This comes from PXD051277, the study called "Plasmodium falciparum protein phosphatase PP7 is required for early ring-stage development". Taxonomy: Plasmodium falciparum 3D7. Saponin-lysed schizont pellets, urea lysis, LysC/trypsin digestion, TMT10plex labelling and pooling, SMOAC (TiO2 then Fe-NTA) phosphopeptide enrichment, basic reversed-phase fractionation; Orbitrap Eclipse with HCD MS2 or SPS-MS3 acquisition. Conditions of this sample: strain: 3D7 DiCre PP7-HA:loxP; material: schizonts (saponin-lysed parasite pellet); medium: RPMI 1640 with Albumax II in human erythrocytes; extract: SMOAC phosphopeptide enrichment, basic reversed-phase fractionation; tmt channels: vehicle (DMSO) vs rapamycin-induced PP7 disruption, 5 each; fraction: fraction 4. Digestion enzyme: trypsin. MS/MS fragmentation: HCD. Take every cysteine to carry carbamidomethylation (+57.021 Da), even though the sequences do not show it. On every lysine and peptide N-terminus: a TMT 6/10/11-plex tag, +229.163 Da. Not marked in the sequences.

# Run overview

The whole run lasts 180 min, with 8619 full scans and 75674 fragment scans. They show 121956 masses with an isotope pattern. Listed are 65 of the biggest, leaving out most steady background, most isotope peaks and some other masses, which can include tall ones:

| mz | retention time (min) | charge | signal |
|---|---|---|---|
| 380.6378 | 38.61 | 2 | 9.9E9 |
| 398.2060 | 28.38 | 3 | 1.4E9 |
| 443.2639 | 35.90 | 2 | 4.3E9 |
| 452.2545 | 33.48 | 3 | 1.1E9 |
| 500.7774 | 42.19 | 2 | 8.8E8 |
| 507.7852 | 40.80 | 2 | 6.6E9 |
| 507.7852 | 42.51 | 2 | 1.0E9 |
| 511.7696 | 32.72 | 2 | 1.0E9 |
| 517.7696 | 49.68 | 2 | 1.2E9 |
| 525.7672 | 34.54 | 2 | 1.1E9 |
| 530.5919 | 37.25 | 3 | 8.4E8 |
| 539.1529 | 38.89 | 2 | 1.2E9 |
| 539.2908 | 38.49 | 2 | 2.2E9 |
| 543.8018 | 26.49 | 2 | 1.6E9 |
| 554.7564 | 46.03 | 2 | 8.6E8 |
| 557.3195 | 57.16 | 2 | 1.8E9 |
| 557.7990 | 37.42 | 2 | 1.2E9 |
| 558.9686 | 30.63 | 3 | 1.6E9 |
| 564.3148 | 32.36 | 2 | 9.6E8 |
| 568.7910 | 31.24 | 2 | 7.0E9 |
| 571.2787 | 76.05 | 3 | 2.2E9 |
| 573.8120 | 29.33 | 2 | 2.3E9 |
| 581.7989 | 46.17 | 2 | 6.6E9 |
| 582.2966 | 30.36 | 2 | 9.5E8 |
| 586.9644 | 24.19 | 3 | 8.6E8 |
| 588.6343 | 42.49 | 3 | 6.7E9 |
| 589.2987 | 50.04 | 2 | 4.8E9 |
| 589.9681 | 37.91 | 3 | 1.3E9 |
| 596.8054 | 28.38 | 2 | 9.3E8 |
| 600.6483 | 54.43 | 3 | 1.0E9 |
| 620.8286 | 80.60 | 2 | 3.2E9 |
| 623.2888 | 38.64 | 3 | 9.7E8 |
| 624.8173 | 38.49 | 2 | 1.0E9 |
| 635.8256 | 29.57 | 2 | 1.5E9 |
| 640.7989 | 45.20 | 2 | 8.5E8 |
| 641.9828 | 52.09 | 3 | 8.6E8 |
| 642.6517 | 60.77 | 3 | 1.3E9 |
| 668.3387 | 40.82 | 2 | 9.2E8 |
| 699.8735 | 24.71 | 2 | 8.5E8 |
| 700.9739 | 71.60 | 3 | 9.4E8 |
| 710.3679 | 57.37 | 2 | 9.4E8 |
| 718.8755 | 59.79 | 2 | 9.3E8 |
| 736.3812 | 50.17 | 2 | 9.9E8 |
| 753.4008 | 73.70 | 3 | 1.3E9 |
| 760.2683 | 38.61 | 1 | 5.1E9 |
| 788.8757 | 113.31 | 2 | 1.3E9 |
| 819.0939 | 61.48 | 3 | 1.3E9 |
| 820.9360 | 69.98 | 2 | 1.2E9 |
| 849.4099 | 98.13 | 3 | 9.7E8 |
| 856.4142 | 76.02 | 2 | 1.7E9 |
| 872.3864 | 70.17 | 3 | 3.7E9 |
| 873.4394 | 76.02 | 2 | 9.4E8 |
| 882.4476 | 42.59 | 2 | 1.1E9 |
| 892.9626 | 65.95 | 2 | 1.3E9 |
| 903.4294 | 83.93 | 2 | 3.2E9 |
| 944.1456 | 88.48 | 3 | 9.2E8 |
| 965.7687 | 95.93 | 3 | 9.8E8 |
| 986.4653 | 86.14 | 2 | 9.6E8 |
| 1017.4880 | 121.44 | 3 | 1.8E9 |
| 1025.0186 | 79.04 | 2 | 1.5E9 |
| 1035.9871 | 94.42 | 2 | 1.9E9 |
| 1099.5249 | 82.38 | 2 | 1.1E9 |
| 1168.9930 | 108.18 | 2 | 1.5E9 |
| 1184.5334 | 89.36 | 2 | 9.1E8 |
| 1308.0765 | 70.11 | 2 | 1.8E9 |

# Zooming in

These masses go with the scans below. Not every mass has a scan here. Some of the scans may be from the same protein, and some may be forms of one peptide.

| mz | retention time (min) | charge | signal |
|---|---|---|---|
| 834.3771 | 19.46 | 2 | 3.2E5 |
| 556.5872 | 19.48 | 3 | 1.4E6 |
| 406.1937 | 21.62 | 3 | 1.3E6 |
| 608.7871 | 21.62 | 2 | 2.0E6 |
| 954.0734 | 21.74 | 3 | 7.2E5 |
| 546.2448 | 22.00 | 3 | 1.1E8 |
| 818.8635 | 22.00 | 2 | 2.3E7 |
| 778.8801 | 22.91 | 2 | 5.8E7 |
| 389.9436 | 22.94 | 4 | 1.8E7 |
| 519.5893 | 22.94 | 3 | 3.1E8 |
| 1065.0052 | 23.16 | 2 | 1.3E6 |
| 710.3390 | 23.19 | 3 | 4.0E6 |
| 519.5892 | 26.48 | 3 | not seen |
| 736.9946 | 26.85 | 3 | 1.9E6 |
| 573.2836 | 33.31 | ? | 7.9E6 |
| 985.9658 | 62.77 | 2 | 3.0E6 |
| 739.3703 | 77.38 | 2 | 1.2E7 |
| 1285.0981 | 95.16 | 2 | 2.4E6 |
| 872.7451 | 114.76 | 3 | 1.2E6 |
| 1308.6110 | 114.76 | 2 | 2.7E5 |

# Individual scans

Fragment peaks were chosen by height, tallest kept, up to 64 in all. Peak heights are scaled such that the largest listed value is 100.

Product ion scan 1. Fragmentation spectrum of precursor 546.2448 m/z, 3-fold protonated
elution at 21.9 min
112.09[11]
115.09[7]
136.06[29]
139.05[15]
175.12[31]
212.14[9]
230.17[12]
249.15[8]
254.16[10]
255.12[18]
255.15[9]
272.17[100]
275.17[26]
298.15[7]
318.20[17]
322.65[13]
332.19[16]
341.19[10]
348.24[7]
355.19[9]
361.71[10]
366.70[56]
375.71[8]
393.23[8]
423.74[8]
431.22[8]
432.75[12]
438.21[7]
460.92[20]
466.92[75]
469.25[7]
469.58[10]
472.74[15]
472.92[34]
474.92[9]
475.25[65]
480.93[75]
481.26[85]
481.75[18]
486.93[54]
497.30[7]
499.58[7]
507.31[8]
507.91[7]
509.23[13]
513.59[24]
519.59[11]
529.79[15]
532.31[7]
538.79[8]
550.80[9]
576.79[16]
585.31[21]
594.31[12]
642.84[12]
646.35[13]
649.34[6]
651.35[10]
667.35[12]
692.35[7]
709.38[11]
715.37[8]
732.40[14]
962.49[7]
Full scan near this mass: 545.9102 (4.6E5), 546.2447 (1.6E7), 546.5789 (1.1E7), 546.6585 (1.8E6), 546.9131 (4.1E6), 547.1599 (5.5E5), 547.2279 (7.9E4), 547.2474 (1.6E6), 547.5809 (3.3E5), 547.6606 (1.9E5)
Proposed sequence: YRNS[Phospho]PDRS[Phospho]PR (99%)
Protein: Transformer-2 protein homolog beta, putative (PF3D7_1002400.1, Q8IK12)
Annotated peaks: [(175.12, "y(1)"), (272.17, "y(2)"), (393.23, "b(1)"), (275.17, "b(2)++"), (332.19, "b(3)++"), (254.16, "y(2)-H2O"), (255.15, "y(2)-NH3"), (341.19, "y(3)-H3PO4"), (497.30, "y(4)-H3PO4"), (249.15, "y(4)-H3PO4++"), (709.38, "y(6)-H3PO4"), (355.19, "y(6)-H3PO4++"), (532.31, "b(2)-NH3"), (646.35, "b(3)-NH3"), (732.40, "b(4)-H3PO4"), (366.70, "b(4)-H3PO4++"), (472.74, "b(6)-H3PO4++"), (550.80, "b(7)-H3PO4++"), (513.59, "precursor-H3PO4+++"), (112.09, "imm(R-NH3)"), (230.17, "tag ion")]

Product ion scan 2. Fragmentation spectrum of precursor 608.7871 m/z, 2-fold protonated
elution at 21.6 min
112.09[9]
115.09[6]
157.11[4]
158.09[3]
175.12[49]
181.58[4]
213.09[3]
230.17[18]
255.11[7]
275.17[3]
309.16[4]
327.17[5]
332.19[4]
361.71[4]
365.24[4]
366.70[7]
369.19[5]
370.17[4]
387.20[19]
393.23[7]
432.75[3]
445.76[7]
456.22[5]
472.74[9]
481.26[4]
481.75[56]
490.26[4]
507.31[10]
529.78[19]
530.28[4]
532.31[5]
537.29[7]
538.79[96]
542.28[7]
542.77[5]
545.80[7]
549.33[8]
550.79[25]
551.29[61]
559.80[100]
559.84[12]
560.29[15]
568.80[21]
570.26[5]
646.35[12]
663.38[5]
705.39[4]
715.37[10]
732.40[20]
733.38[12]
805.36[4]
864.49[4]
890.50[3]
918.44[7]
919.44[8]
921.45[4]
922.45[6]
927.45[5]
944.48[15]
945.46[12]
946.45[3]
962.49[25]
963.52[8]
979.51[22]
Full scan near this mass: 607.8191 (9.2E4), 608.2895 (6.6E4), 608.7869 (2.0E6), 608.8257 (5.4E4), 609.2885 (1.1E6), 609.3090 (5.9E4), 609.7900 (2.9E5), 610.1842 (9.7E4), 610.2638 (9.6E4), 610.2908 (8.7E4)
Proposed sequence: YRNS[Phospho]PDR (99%)
Protein: Transformer-2 protein homolog beta, putative (PF3D7_1002400.1, Q8IK12)
Annotated peaks: [(175.12, "y(1)"), (387.20, "y(3)"), (393.23, "b(1)"), (549.33, "b(2)"), (663.38, "b(3)"), (157.11, "y(1)-H2O"), (158.09, "y(1)-NH3"), (369.19, "y(3)-H2O"), (370.17, "y(3)-NH3"), (456.22, "y(4)-H3PO4"), (570.26, "y(5)-H3PO4"), (532.31, "b(2)-NH3"), (646.35, "b(3)-NH3"), (732.40, "b(4)-H3PO4"), (366.70, "b(4)-H3PO4++"), (944.48, "b(6)-H3PO4"), (472.74, "b(6)-H3PO4++"), (365.24, "a(1)"), (559.80, "precursor-H3PO4++"), (112.09, "imm(R-NH3)"), (230.17, "tag ion")]

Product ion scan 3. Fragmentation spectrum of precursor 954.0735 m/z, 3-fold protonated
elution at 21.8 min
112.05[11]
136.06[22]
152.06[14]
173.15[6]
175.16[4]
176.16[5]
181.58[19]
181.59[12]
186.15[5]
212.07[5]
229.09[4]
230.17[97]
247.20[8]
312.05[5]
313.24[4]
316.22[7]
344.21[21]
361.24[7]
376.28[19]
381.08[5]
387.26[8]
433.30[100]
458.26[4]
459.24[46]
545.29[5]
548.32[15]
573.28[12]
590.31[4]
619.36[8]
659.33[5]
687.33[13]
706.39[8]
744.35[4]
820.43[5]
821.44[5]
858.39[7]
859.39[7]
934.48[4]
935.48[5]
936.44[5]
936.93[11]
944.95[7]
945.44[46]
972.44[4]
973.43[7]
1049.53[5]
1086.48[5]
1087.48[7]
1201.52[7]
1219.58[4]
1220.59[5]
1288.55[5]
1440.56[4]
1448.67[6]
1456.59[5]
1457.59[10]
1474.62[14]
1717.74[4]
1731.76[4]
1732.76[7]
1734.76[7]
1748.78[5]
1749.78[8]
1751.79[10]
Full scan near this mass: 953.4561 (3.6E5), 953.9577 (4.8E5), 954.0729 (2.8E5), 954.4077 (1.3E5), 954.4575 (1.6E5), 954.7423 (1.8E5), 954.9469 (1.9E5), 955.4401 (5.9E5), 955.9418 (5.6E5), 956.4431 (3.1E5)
Proposed sequence: unassigned
Part of the spectrum fits: NDNNGNNNNSADGK, 2+, precursor 953.46. Ions: y(1) 376.28, y(2) 433.30, b(2) 459.24, y(3) 548.32, b(3) 573.28, y(4) 619.36, b(4) 687.33, y(5) 706.39, b(5) 744.35, y(6) 820.43, b(6) 858.39, y(7) 934.48, b(7) 972.44, b(8) 1086.48, y(10) 1219.58

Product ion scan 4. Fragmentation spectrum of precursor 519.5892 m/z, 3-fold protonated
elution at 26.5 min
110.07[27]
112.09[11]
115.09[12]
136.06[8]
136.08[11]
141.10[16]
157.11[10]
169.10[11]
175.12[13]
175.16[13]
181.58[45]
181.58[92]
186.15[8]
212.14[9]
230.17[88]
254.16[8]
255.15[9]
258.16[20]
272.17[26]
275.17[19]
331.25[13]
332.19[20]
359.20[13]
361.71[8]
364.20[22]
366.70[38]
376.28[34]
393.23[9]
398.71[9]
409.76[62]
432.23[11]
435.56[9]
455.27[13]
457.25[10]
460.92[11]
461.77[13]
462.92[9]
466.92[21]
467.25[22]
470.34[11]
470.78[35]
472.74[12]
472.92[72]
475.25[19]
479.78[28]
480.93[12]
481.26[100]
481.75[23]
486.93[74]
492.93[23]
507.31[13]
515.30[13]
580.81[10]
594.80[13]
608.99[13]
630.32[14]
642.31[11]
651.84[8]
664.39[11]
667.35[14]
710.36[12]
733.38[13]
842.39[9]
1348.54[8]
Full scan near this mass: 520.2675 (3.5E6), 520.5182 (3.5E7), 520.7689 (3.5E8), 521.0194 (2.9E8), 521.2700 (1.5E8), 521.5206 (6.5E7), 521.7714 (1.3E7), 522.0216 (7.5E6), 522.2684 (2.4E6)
Against scan 1, this peptide measures about 79.97 Da lighter. Recurring here: that scan's b(1), b(2)++, b(3)++, y(1) and y(2).
Proposed sequence: YRNS[Phospho]PDRSPR (99%)
Protein: Transformer-2 protein homolog beta, putative (PF3D7_1002400.1, Q8IK12)
Annotated peaks: [(175.12, "y(1)"), (272.17, "y(2)"), (359.20, "y(3)"), (515.30, "y(4)"), (258.16, "y(4)++"), (364.20, "y(6)++"), (393.23, "b(1)"), (275.17, "b(2)++"), (332.19, "b(3)++"), (157.11, "y(1)-H2O"), (254.16, "y(2)-H2O"), (255.15, "y(2)-NH3"), (710.36, "y(6)-NH3"), (398.71, "y(7)-H3PO4++"), (366.70, "b(4)-H3PO4++"), (472.74, "b(6)-H3PO4++"), (486.93, "precursor-H3PO4+++"), (112.09, "imm(R-NH3)"), (136.08, "imm(Y)"), (230.17, "tag ion")]

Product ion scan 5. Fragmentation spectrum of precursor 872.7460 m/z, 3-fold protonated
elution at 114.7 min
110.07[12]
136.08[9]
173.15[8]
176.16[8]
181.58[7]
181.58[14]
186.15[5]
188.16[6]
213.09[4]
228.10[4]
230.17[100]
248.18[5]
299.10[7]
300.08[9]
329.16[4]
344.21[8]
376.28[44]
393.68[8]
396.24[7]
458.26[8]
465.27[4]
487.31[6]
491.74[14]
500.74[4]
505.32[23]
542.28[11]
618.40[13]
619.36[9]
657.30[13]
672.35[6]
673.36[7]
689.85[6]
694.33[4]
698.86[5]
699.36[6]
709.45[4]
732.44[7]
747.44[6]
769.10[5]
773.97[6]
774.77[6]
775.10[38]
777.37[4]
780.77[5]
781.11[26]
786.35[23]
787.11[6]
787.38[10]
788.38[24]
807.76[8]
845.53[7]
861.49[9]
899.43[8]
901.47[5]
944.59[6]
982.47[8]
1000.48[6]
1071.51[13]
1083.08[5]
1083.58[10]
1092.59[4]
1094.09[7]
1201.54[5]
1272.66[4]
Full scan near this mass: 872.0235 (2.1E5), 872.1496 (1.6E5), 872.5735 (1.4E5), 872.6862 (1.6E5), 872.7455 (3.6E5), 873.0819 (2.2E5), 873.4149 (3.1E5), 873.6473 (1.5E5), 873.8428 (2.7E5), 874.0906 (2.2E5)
Proposed sequence: PS[Phospho]S[Phospho]NDT[Phospho]EKDVLLNEK (95%)
Protein: WD repeat-containing protein 79, putative (PF3D7_1467200, Q8IKG5)
Annotated peaks: [(376.28, "y(1)"), (505.32, "y(2)"), (619.36, "y(3)"), (732.44, "y(4)"), (845.53, "y(5)"), (944.59, "y(6)"), (487.31, "y(2)-H2O"), (396.24, "b(2)-H3PO4"), (230.17, "tag ion")]

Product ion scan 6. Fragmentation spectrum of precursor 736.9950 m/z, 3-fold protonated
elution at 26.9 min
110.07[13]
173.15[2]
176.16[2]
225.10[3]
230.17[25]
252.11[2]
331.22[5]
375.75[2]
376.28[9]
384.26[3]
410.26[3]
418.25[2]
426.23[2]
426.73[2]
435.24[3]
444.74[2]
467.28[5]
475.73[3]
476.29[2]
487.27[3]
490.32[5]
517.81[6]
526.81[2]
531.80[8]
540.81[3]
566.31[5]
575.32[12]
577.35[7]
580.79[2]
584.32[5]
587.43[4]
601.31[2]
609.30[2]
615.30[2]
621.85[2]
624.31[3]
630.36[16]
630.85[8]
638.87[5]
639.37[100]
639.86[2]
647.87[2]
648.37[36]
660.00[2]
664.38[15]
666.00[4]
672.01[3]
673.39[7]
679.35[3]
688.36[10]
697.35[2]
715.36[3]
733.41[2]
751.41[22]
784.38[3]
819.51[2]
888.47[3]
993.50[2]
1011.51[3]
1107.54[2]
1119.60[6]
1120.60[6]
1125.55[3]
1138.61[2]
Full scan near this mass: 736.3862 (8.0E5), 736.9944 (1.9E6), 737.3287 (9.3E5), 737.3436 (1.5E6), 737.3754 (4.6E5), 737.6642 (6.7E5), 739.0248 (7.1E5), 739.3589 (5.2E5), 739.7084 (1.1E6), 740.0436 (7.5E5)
Proposed sequence: TSS[Phospho]NNS[Phospho]LNNHSSSNK (95%)
Protein: DnaJ protein, putative (PF3D7_0806500, Q8IAQ5)
Annotated peaks: [(376.28, "y(1)"), (490.32, "y(2)"), (577.35, "y(3)"), (664.38, "y(4)"), (751.41, "y(5)"), (888.47, "y(6)"), (444.74, "y(6)++"), (331.22, "b(1)"), (418.25, "b(2)"), (733.41, "y(5)-H2O"), (487.27, "b(3)-H3PO4"), (601.31, "b(4)-H3PO4"), (715.36, "b(5)-H3PO4"), (110.07, "imm(H)"), (230.17, "tag ion")]

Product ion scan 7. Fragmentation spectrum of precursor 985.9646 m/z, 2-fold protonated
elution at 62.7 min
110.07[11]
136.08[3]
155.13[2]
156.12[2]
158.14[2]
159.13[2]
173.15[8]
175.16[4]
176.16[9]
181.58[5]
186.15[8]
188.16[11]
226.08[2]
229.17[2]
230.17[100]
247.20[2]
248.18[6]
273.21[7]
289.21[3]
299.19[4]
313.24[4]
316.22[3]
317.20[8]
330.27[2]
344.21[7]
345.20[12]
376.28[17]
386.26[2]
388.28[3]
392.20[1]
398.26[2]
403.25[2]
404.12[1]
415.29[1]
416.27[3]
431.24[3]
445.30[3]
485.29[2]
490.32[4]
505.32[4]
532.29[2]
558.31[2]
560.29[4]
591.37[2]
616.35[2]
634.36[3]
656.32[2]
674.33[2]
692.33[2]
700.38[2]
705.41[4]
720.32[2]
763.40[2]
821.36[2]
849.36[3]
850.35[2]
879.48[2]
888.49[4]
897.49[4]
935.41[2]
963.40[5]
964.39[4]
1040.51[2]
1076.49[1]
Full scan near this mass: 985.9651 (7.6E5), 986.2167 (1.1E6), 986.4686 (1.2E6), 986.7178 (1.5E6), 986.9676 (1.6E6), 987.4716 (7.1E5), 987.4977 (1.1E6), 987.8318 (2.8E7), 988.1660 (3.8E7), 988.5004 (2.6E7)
Proposed sequence: SVS[Phospho]TNS[Phospho]TSINTNK (30%) or SVS[Phospho]TNSTS[Phospho]INTNK (20%) or SVS[Phospho]TNST[Phospho]SINTNK (20%) or SVST[Phospho]NS[Phospho]TSINTNK (5%) or something unlisted (25%)
Positional isomers that this scan does not fully resolve.
Protein: DnaJ protein, putative (PF3D7_0806500, Q8IAQ5), if the peptide is right
Annotated peaks for the leading candidate: [(376.28, "y(1)"), (490.32, "y(2)"), (591.37, "y(3)"), (705.41, "y(4)"), (317.20, "b(1)"), (416.27, "b(2)"), (398.26, "b(2)-H2O"), (485.29, "b(3)-H3PO4"), (700.38, "b(5)-H3PO4"), (289.21, "a(1)"), (388.28, "a(2)"), (230.17, "tag ion")]

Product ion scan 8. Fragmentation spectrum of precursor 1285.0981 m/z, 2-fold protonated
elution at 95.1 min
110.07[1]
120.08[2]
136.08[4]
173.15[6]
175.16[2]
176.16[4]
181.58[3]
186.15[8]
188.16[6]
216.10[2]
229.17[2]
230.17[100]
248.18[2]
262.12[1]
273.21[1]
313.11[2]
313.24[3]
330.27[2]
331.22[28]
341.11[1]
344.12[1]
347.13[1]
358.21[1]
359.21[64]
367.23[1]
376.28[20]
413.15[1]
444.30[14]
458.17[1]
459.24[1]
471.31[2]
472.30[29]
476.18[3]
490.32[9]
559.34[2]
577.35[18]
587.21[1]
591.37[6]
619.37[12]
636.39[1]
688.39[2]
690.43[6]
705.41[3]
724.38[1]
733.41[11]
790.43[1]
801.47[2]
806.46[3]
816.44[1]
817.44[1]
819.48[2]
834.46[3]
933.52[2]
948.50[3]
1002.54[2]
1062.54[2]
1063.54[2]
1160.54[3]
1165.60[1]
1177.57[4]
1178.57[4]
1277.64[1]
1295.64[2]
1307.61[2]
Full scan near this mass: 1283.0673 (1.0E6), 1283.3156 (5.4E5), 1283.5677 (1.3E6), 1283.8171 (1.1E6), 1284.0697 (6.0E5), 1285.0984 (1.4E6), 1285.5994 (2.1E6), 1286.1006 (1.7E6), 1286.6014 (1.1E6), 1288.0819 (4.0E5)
Proposed sequence: EIFNTNNDEYS[Phospho]NEISNK (98%)
Protein: WD repeat-containing protein 79, putative (PF3D7_1467200, Q8IKG5)
Annotated peaks: [(376.28, "y(1)"), (490.32, "y(2)"), (577.35, "y(3)"), (690.43, "y(4)"), (819.48, "y(5)"), (933.52, "y(6)"), (359.21, "b(1)"), (472.30, "b(2)"), (619.37, "b(3)"), (733.41, "b(4)"), (834.46, "b(5)"), (948.50, "b(6)"), (1062.54, "b(7)"), (1177.57, "b(8)"), (559.34, "y(3)-H2O"), (801.47, "y(5)-H2O"), (1002.54, "y(7)-H3PO4"), (1165.60, "y(8)-H3PO4"), (816.44, "b(5)-H2O"), (1160.54, "b(8)-NH3"), (331.22, "a(1)"), (444.30, "a(2)"), (591.37, "a(3)"), (705.41, "a(4)"), (806.46, "a(5)"), (216.10, "int(NT)"), (262.12, "int(FN)"), (344.12, "int(NND)"), (120.08, "imm(F)"), (136.08, "imm(Y)"), (230.17, "tag ion"), (817.44, "b(5)-H2O isotope"), (1063.54, "b(7) isotope"), (1178.57, "b(8) isotope")]

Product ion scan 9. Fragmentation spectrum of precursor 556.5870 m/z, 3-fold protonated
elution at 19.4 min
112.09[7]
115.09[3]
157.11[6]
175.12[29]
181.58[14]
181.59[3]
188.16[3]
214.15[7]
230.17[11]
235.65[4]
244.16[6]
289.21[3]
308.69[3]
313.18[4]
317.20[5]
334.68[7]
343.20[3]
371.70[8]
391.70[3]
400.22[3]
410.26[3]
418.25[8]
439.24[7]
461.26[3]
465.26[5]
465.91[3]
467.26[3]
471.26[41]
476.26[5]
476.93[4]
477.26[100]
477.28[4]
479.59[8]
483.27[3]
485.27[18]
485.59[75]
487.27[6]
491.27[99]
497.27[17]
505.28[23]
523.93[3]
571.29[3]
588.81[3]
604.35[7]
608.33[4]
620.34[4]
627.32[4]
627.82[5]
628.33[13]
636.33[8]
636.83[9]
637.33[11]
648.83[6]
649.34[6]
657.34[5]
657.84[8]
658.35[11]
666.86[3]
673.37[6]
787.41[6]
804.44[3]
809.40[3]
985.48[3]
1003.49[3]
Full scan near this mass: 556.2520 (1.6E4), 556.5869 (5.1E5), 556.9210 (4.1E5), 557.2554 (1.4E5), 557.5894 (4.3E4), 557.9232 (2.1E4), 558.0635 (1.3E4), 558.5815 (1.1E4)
Proposed sequence: STSVS[Phospho]NS[Phospho]ERRR (99%)
Protein: Transformer-2 protein homolog beta, putative (PF3D7_1002400.1, Q8IK12)
Annotated peaks: [(175.12, "y(1)"), (244.16, "y(3)++"), (308.69, "y(4)++"), (317.20, "b(1)"), (418.25, "b(2)"), (505.28, "b(3)"), (604.35, "b(4)"), (157.11, "y(1)-H2O"), (235.65, "y(3)-NH3++"), (343.20, "y(5)-H3PO4++"), (400.22, "y(6)-H3PO4++"), (487.27, "b(3)-H2O"), (673.37, "b(5)-H3PO4"), (787.41, "b(6)-H3PO4"), (289.21, "a(1)"), (477.28, "a(3)"), (523.93, "precursor-H3PO4+++"), (112.09, "imm(R-NH3)"), (230.17, "tag ion")]

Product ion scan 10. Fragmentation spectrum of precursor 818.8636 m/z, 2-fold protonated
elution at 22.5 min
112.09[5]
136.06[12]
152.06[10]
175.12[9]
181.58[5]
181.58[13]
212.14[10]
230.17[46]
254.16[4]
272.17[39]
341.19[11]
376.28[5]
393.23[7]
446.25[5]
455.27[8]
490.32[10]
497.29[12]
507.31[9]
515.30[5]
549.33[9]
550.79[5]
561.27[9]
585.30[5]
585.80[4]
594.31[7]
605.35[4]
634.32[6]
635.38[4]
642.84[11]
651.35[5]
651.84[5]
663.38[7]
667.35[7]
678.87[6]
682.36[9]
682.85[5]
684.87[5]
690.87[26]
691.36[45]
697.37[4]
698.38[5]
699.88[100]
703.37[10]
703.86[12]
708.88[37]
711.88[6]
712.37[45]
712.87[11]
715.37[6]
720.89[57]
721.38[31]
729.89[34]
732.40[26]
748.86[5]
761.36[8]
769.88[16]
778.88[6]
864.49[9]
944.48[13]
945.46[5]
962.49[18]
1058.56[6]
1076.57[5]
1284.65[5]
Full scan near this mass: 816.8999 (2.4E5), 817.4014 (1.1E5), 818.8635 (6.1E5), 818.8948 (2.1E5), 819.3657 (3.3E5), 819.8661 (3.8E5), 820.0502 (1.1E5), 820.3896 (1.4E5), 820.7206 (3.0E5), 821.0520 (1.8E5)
Same neutral mass as scan 1, at another charge. Recurring here: that scan's b(1), y(1) and y(2).
Proposed sequence: YRNS[Phospho]PDRS[Phospho]PR (99%)
Protein: Transformer-2 protein homolog beta, putative (PF3D7_1002400.1, Q8IK12)
Annotated peaks: [(175.12, "y(1)"), (272.17, "y(2)"), (393.23, "b(1)"), (549.33, "b(2)"), (663.38, "b(3)"), (254.16, "y(2)-H2O"), (341.19, "y(3)-H3PO4"), (497.29, "y(4)-H3PO4"), (732.40, "b(4)-H3PO4"), (944.48, "b(6)-H3PO4"), (550.79, "b(7)-H3PO4++"), (635.38, "a(3)"), (769.88, "precursor-H3PO4++"), (112.09, "imm(R-NH3)"), (230.17, "tag ion")]

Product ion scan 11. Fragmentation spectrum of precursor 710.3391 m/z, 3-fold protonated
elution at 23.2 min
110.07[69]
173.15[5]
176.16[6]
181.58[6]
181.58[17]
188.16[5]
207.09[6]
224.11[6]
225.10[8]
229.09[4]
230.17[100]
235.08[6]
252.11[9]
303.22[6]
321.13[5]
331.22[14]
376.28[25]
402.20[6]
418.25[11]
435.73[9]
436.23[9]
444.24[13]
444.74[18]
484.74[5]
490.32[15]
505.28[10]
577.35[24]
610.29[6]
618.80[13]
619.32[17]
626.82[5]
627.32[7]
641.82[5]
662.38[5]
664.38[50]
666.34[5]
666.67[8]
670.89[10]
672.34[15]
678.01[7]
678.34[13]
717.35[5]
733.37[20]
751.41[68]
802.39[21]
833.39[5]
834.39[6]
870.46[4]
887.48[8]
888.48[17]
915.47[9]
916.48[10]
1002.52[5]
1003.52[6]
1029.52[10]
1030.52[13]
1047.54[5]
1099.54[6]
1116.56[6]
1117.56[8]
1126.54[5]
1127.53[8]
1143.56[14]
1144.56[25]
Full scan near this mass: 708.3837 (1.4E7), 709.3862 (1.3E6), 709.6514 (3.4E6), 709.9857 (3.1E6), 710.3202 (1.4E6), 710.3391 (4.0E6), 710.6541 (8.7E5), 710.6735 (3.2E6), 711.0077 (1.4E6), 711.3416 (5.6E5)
Relative to scan 6, this peptide measures about 79.97 Da lighter. Shared peaks include that scan's b(2), y(1), y(2), y(3), y(4), y(5), y(6) and y(6)++.
Proposed sequence: TSSNNS[Phospho]LNNHSSSNK (99%)
Protein: DnaJ protein, putative (PF3D7_0806500, Q8IAQ5)
Annotated peaks: [(376.28, "y(1)"), (490.32, "y(2)"), (577.35, "y(3)"), (664.38, "y(4)"), (751.41, "y(5)"), (888.48, "y(6)"), (444.74, "y(6)++"), (1002.52, "y(7)"), (1116.56, "y(8)"), (331.22, "b(1)"), (418.25, "b(2)"), (505.28, "b(3)"), (619.32, "b(4)"), (733.37, "b(5)"), (870.46, "y(6)-H2O"), (435.73, "y(6)-H2O++"), (1099.54, "y(8)-NH3"), (802.39, "b(6)-H3PO4"), (915.47, "b(7)-H3PO4"), (1029.52, "b(8)-H3PO4"), (1143.56, "b(9)-H3PO4"), (303.22, "a(1)"), (207.09, "int(HS-H2O)"), (224.11, "int(NH-CO)"), (225.10, "int(HS)"), (229.09, "int(NN)"), (252.11, "int(NH)"), (110.07, "imm(H)"), (230.17, "tag ion"), (436.23, "y(6)-H2O++ isotope"), (916.48, "b(7)-H3PO4 isotope"), (1003.52, "y(7) isotope"), (1117.56, "y(8) isotope")]

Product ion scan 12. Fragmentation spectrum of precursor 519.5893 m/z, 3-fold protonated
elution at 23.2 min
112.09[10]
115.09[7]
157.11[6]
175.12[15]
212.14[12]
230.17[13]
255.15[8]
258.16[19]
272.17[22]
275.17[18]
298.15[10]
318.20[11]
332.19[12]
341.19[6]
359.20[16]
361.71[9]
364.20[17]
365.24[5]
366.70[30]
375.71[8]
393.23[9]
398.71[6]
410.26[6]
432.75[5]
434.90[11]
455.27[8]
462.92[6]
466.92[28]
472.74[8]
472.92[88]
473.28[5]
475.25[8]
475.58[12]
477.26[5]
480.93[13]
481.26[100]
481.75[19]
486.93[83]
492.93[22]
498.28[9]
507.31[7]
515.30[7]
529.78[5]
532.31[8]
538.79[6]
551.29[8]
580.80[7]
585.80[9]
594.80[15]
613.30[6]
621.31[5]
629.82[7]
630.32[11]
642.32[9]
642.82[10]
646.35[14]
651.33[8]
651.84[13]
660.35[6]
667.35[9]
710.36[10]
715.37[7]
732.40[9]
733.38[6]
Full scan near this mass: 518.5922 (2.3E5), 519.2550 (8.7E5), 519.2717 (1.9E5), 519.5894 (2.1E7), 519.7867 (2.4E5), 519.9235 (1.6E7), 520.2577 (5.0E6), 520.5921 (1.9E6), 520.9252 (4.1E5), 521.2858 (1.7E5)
The same precursor as scan 4, but 3 min earlier. Shared peaks include scan 4's b(2)++, b(3)++, y(1), y(2), y(3), y(4), y(4)++ and y(6)++.
Proposed sequence: YRNS[Phospho]PDRSPR (99%)
Protein: Transformer-2 protein homolog beta, putative (PF3D7_1002400.1, Q8IK12)
Annotated peaks: [(175.12, "y(1)"), (272.17, "y(2)"), (359.20, "y(3)"), (515.30, "y(4)"), (258.16, "y(4)++"), (364.20, "y(6)++"), (393.23, "b(1)"), (275.17, "b(2)++"), (332.19, "b(3)++"), (157.11, "y(1)-H2O"), (255.15, "y(2)-NH3"), (341.19, "y(3)-H2O"), (498.28, "y(4)-NH3"), (613.30, "y(5)-NH3"), (710.36, "y(6)-NH3"), (398.71, "y(7)-H3PO4++"), (532.31, "b(2)-NH3"), (646.35, "b(3)-NH3"), (732.40, "b(4)-H3PO4"), (366.70, "b(4)-H3PO4++"), (472.74, "b(6)-H3PO4++"), (365.24, "a(1)"), (486.93, "precursor-H3PO4+++"), (112.09, "imm(R-NH3)"), (230.17, "tag ion")]

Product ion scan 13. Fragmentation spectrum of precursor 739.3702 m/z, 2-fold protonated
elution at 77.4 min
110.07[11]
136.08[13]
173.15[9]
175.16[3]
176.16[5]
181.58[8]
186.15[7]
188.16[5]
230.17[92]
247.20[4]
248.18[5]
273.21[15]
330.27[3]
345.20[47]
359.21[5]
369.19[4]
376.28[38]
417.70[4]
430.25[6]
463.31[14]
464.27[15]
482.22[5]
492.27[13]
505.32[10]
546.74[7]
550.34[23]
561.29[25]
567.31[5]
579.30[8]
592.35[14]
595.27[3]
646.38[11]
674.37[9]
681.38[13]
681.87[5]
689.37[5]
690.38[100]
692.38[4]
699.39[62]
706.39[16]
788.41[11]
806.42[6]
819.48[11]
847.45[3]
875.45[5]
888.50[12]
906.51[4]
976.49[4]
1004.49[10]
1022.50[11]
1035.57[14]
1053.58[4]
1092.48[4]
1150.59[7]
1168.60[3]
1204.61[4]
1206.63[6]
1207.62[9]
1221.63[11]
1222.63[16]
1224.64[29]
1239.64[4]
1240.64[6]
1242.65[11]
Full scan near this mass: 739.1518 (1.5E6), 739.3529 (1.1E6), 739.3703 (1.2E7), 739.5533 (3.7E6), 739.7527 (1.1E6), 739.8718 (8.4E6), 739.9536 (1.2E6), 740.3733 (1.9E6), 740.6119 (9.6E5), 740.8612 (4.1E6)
Proposed sequence: DFS[Phospho]LNSEK (99%)
Protein: DnaJ protein, putative (PF3D7_0806500, Q8IAQ5)
Annotated peaks: [(376.28, "y(1)"), (505.32, "y(2)"), (592.35, "y(3)"), (706.39, "y(4)"), (819.48, "y(5)"), (345.20, "b(1)"), (492.27, "b(2)"), (689.37, "y(4)-NH3"), (888.50, "y(6)-H3PO4"), (1035.57, "y(7)-H3PO4"), (561.29, "b(3)-H3PO4"), (674.37, "b(4)-H3PO4"), (788.41, "b(5)-H3PO4"), (875.45, "b(6)-H3PO4"), (1004.49, "b(7)-H3PO4"), (464.27, "a(2)"), (690.38, "precursor-H3PO4++"), (230.17, "tag ion")]

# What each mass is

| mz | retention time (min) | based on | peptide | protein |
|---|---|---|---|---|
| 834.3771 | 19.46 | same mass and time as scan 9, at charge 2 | STSVS[Phospho]NS[Phospho]ERRR | Transformer-2 protein homolog beta, putative (Q8IK12) |
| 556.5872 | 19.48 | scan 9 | STSVS[Phospho]NS[Phospho]ERRR | Transformer-2 protein homolog beta, putative (Q8IK12) |
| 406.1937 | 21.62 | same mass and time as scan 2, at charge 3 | YRNS[Phospho]PDR | Transformer-2 protein homolog beta, putative (Q8IK12) |
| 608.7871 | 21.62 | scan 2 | YRNS[Phospho]PDR | Transformer-2 protein homolog beta, putative (Q8IK12) |
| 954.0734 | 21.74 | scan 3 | unknown | - |
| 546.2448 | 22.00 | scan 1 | YRNS[Phospho]PDRS[Phospho]PR | Transformer-2 protein homolog beta, putative (Q8IK12) |
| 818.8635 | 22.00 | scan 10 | YRNS[Phospho]PDRS[Phospho]PR | Transformer-2 protein homolog beta, putative (Q8IK12) |
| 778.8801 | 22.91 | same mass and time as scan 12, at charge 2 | YRNS[Phospho]PDRSPR | Transformer-2 protein homolog beta, putative (Q8IK12) |
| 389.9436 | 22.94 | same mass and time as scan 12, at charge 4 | YRNS[Phospho]PDRSPR | Transformer-2 protein homolog beta, putative (Q8IK12) |
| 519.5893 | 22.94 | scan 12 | YRNS[Phospho]PDRSPR | Transformer-2 protein homolog beta, putative (Q8IK12) |
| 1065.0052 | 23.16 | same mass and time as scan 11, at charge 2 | TSSNNS[Phospho]LNNHSSSNK | DnaJ protein, putative (Q8IAQ5) |
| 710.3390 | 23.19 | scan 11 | TSSNNS[Phospho]LNNHSSSNK | DnaJ protein, putative (Q8IAQ5) |
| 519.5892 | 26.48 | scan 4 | YRNS[Phospho]PDRSPR | Transformer-2 protein homolog beta, putative (Q8IK12) |
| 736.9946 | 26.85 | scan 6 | TSS[Phospho]NNS[Phospho]LNNHSSSNK | DnaJ protein, putative (Q8IAQ5) |
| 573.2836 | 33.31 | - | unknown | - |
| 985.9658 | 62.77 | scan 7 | SVS[Phospho]TNS[Phospho]TSINTNK (only a guess) | DnaJ protein, putative (Q8IAQ5), if the peptide is right |
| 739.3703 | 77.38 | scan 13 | DFS[Phospho]LNSEK | DnaJ protein, putative (Q8IAQ5) |
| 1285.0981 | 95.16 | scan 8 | EIFNTNNDEYS[Phospho]NEISNK | WD repeat-containing protein 79, putative (Q8IKG5) |
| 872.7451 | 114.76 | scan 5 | PS[Phospho]S[Phospho]NDT[Phospho]EKDVLLNEK | WD repeat-containing protein 79, putative (Q8IKG5) |
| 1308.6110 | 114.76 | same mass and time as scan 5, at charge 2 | PS[Phospho]S[Phospho]NDT[Phospho]EKDVLLNEK | WD repeat-containing protein 79, putative (Q8IKG5) |

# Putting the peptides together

- Scans 1, 2, 4, 9, 10 and 12: 3 peptides of Transformer-2 protein homolog beta, putative (PF3D7_1002400.1, Q8IK12). These scans cover residues 224-244 of its 248 residues.
- Scans 5 and 8: 2 peptides of WD repeat-containing protein 79, putative (PF3D7_1467200, Q8IKG5). These scans cover residues 2-16 and 20-36 of its 579 residues.
- Scans 6, 11 and 13: 2 peptides of DnaJ protein, putative (PF3D7_0806500, Q8IAQ5). These scans cover residues 481-488 and 501-515 of its 675 residues. Scan 7 may belong here too.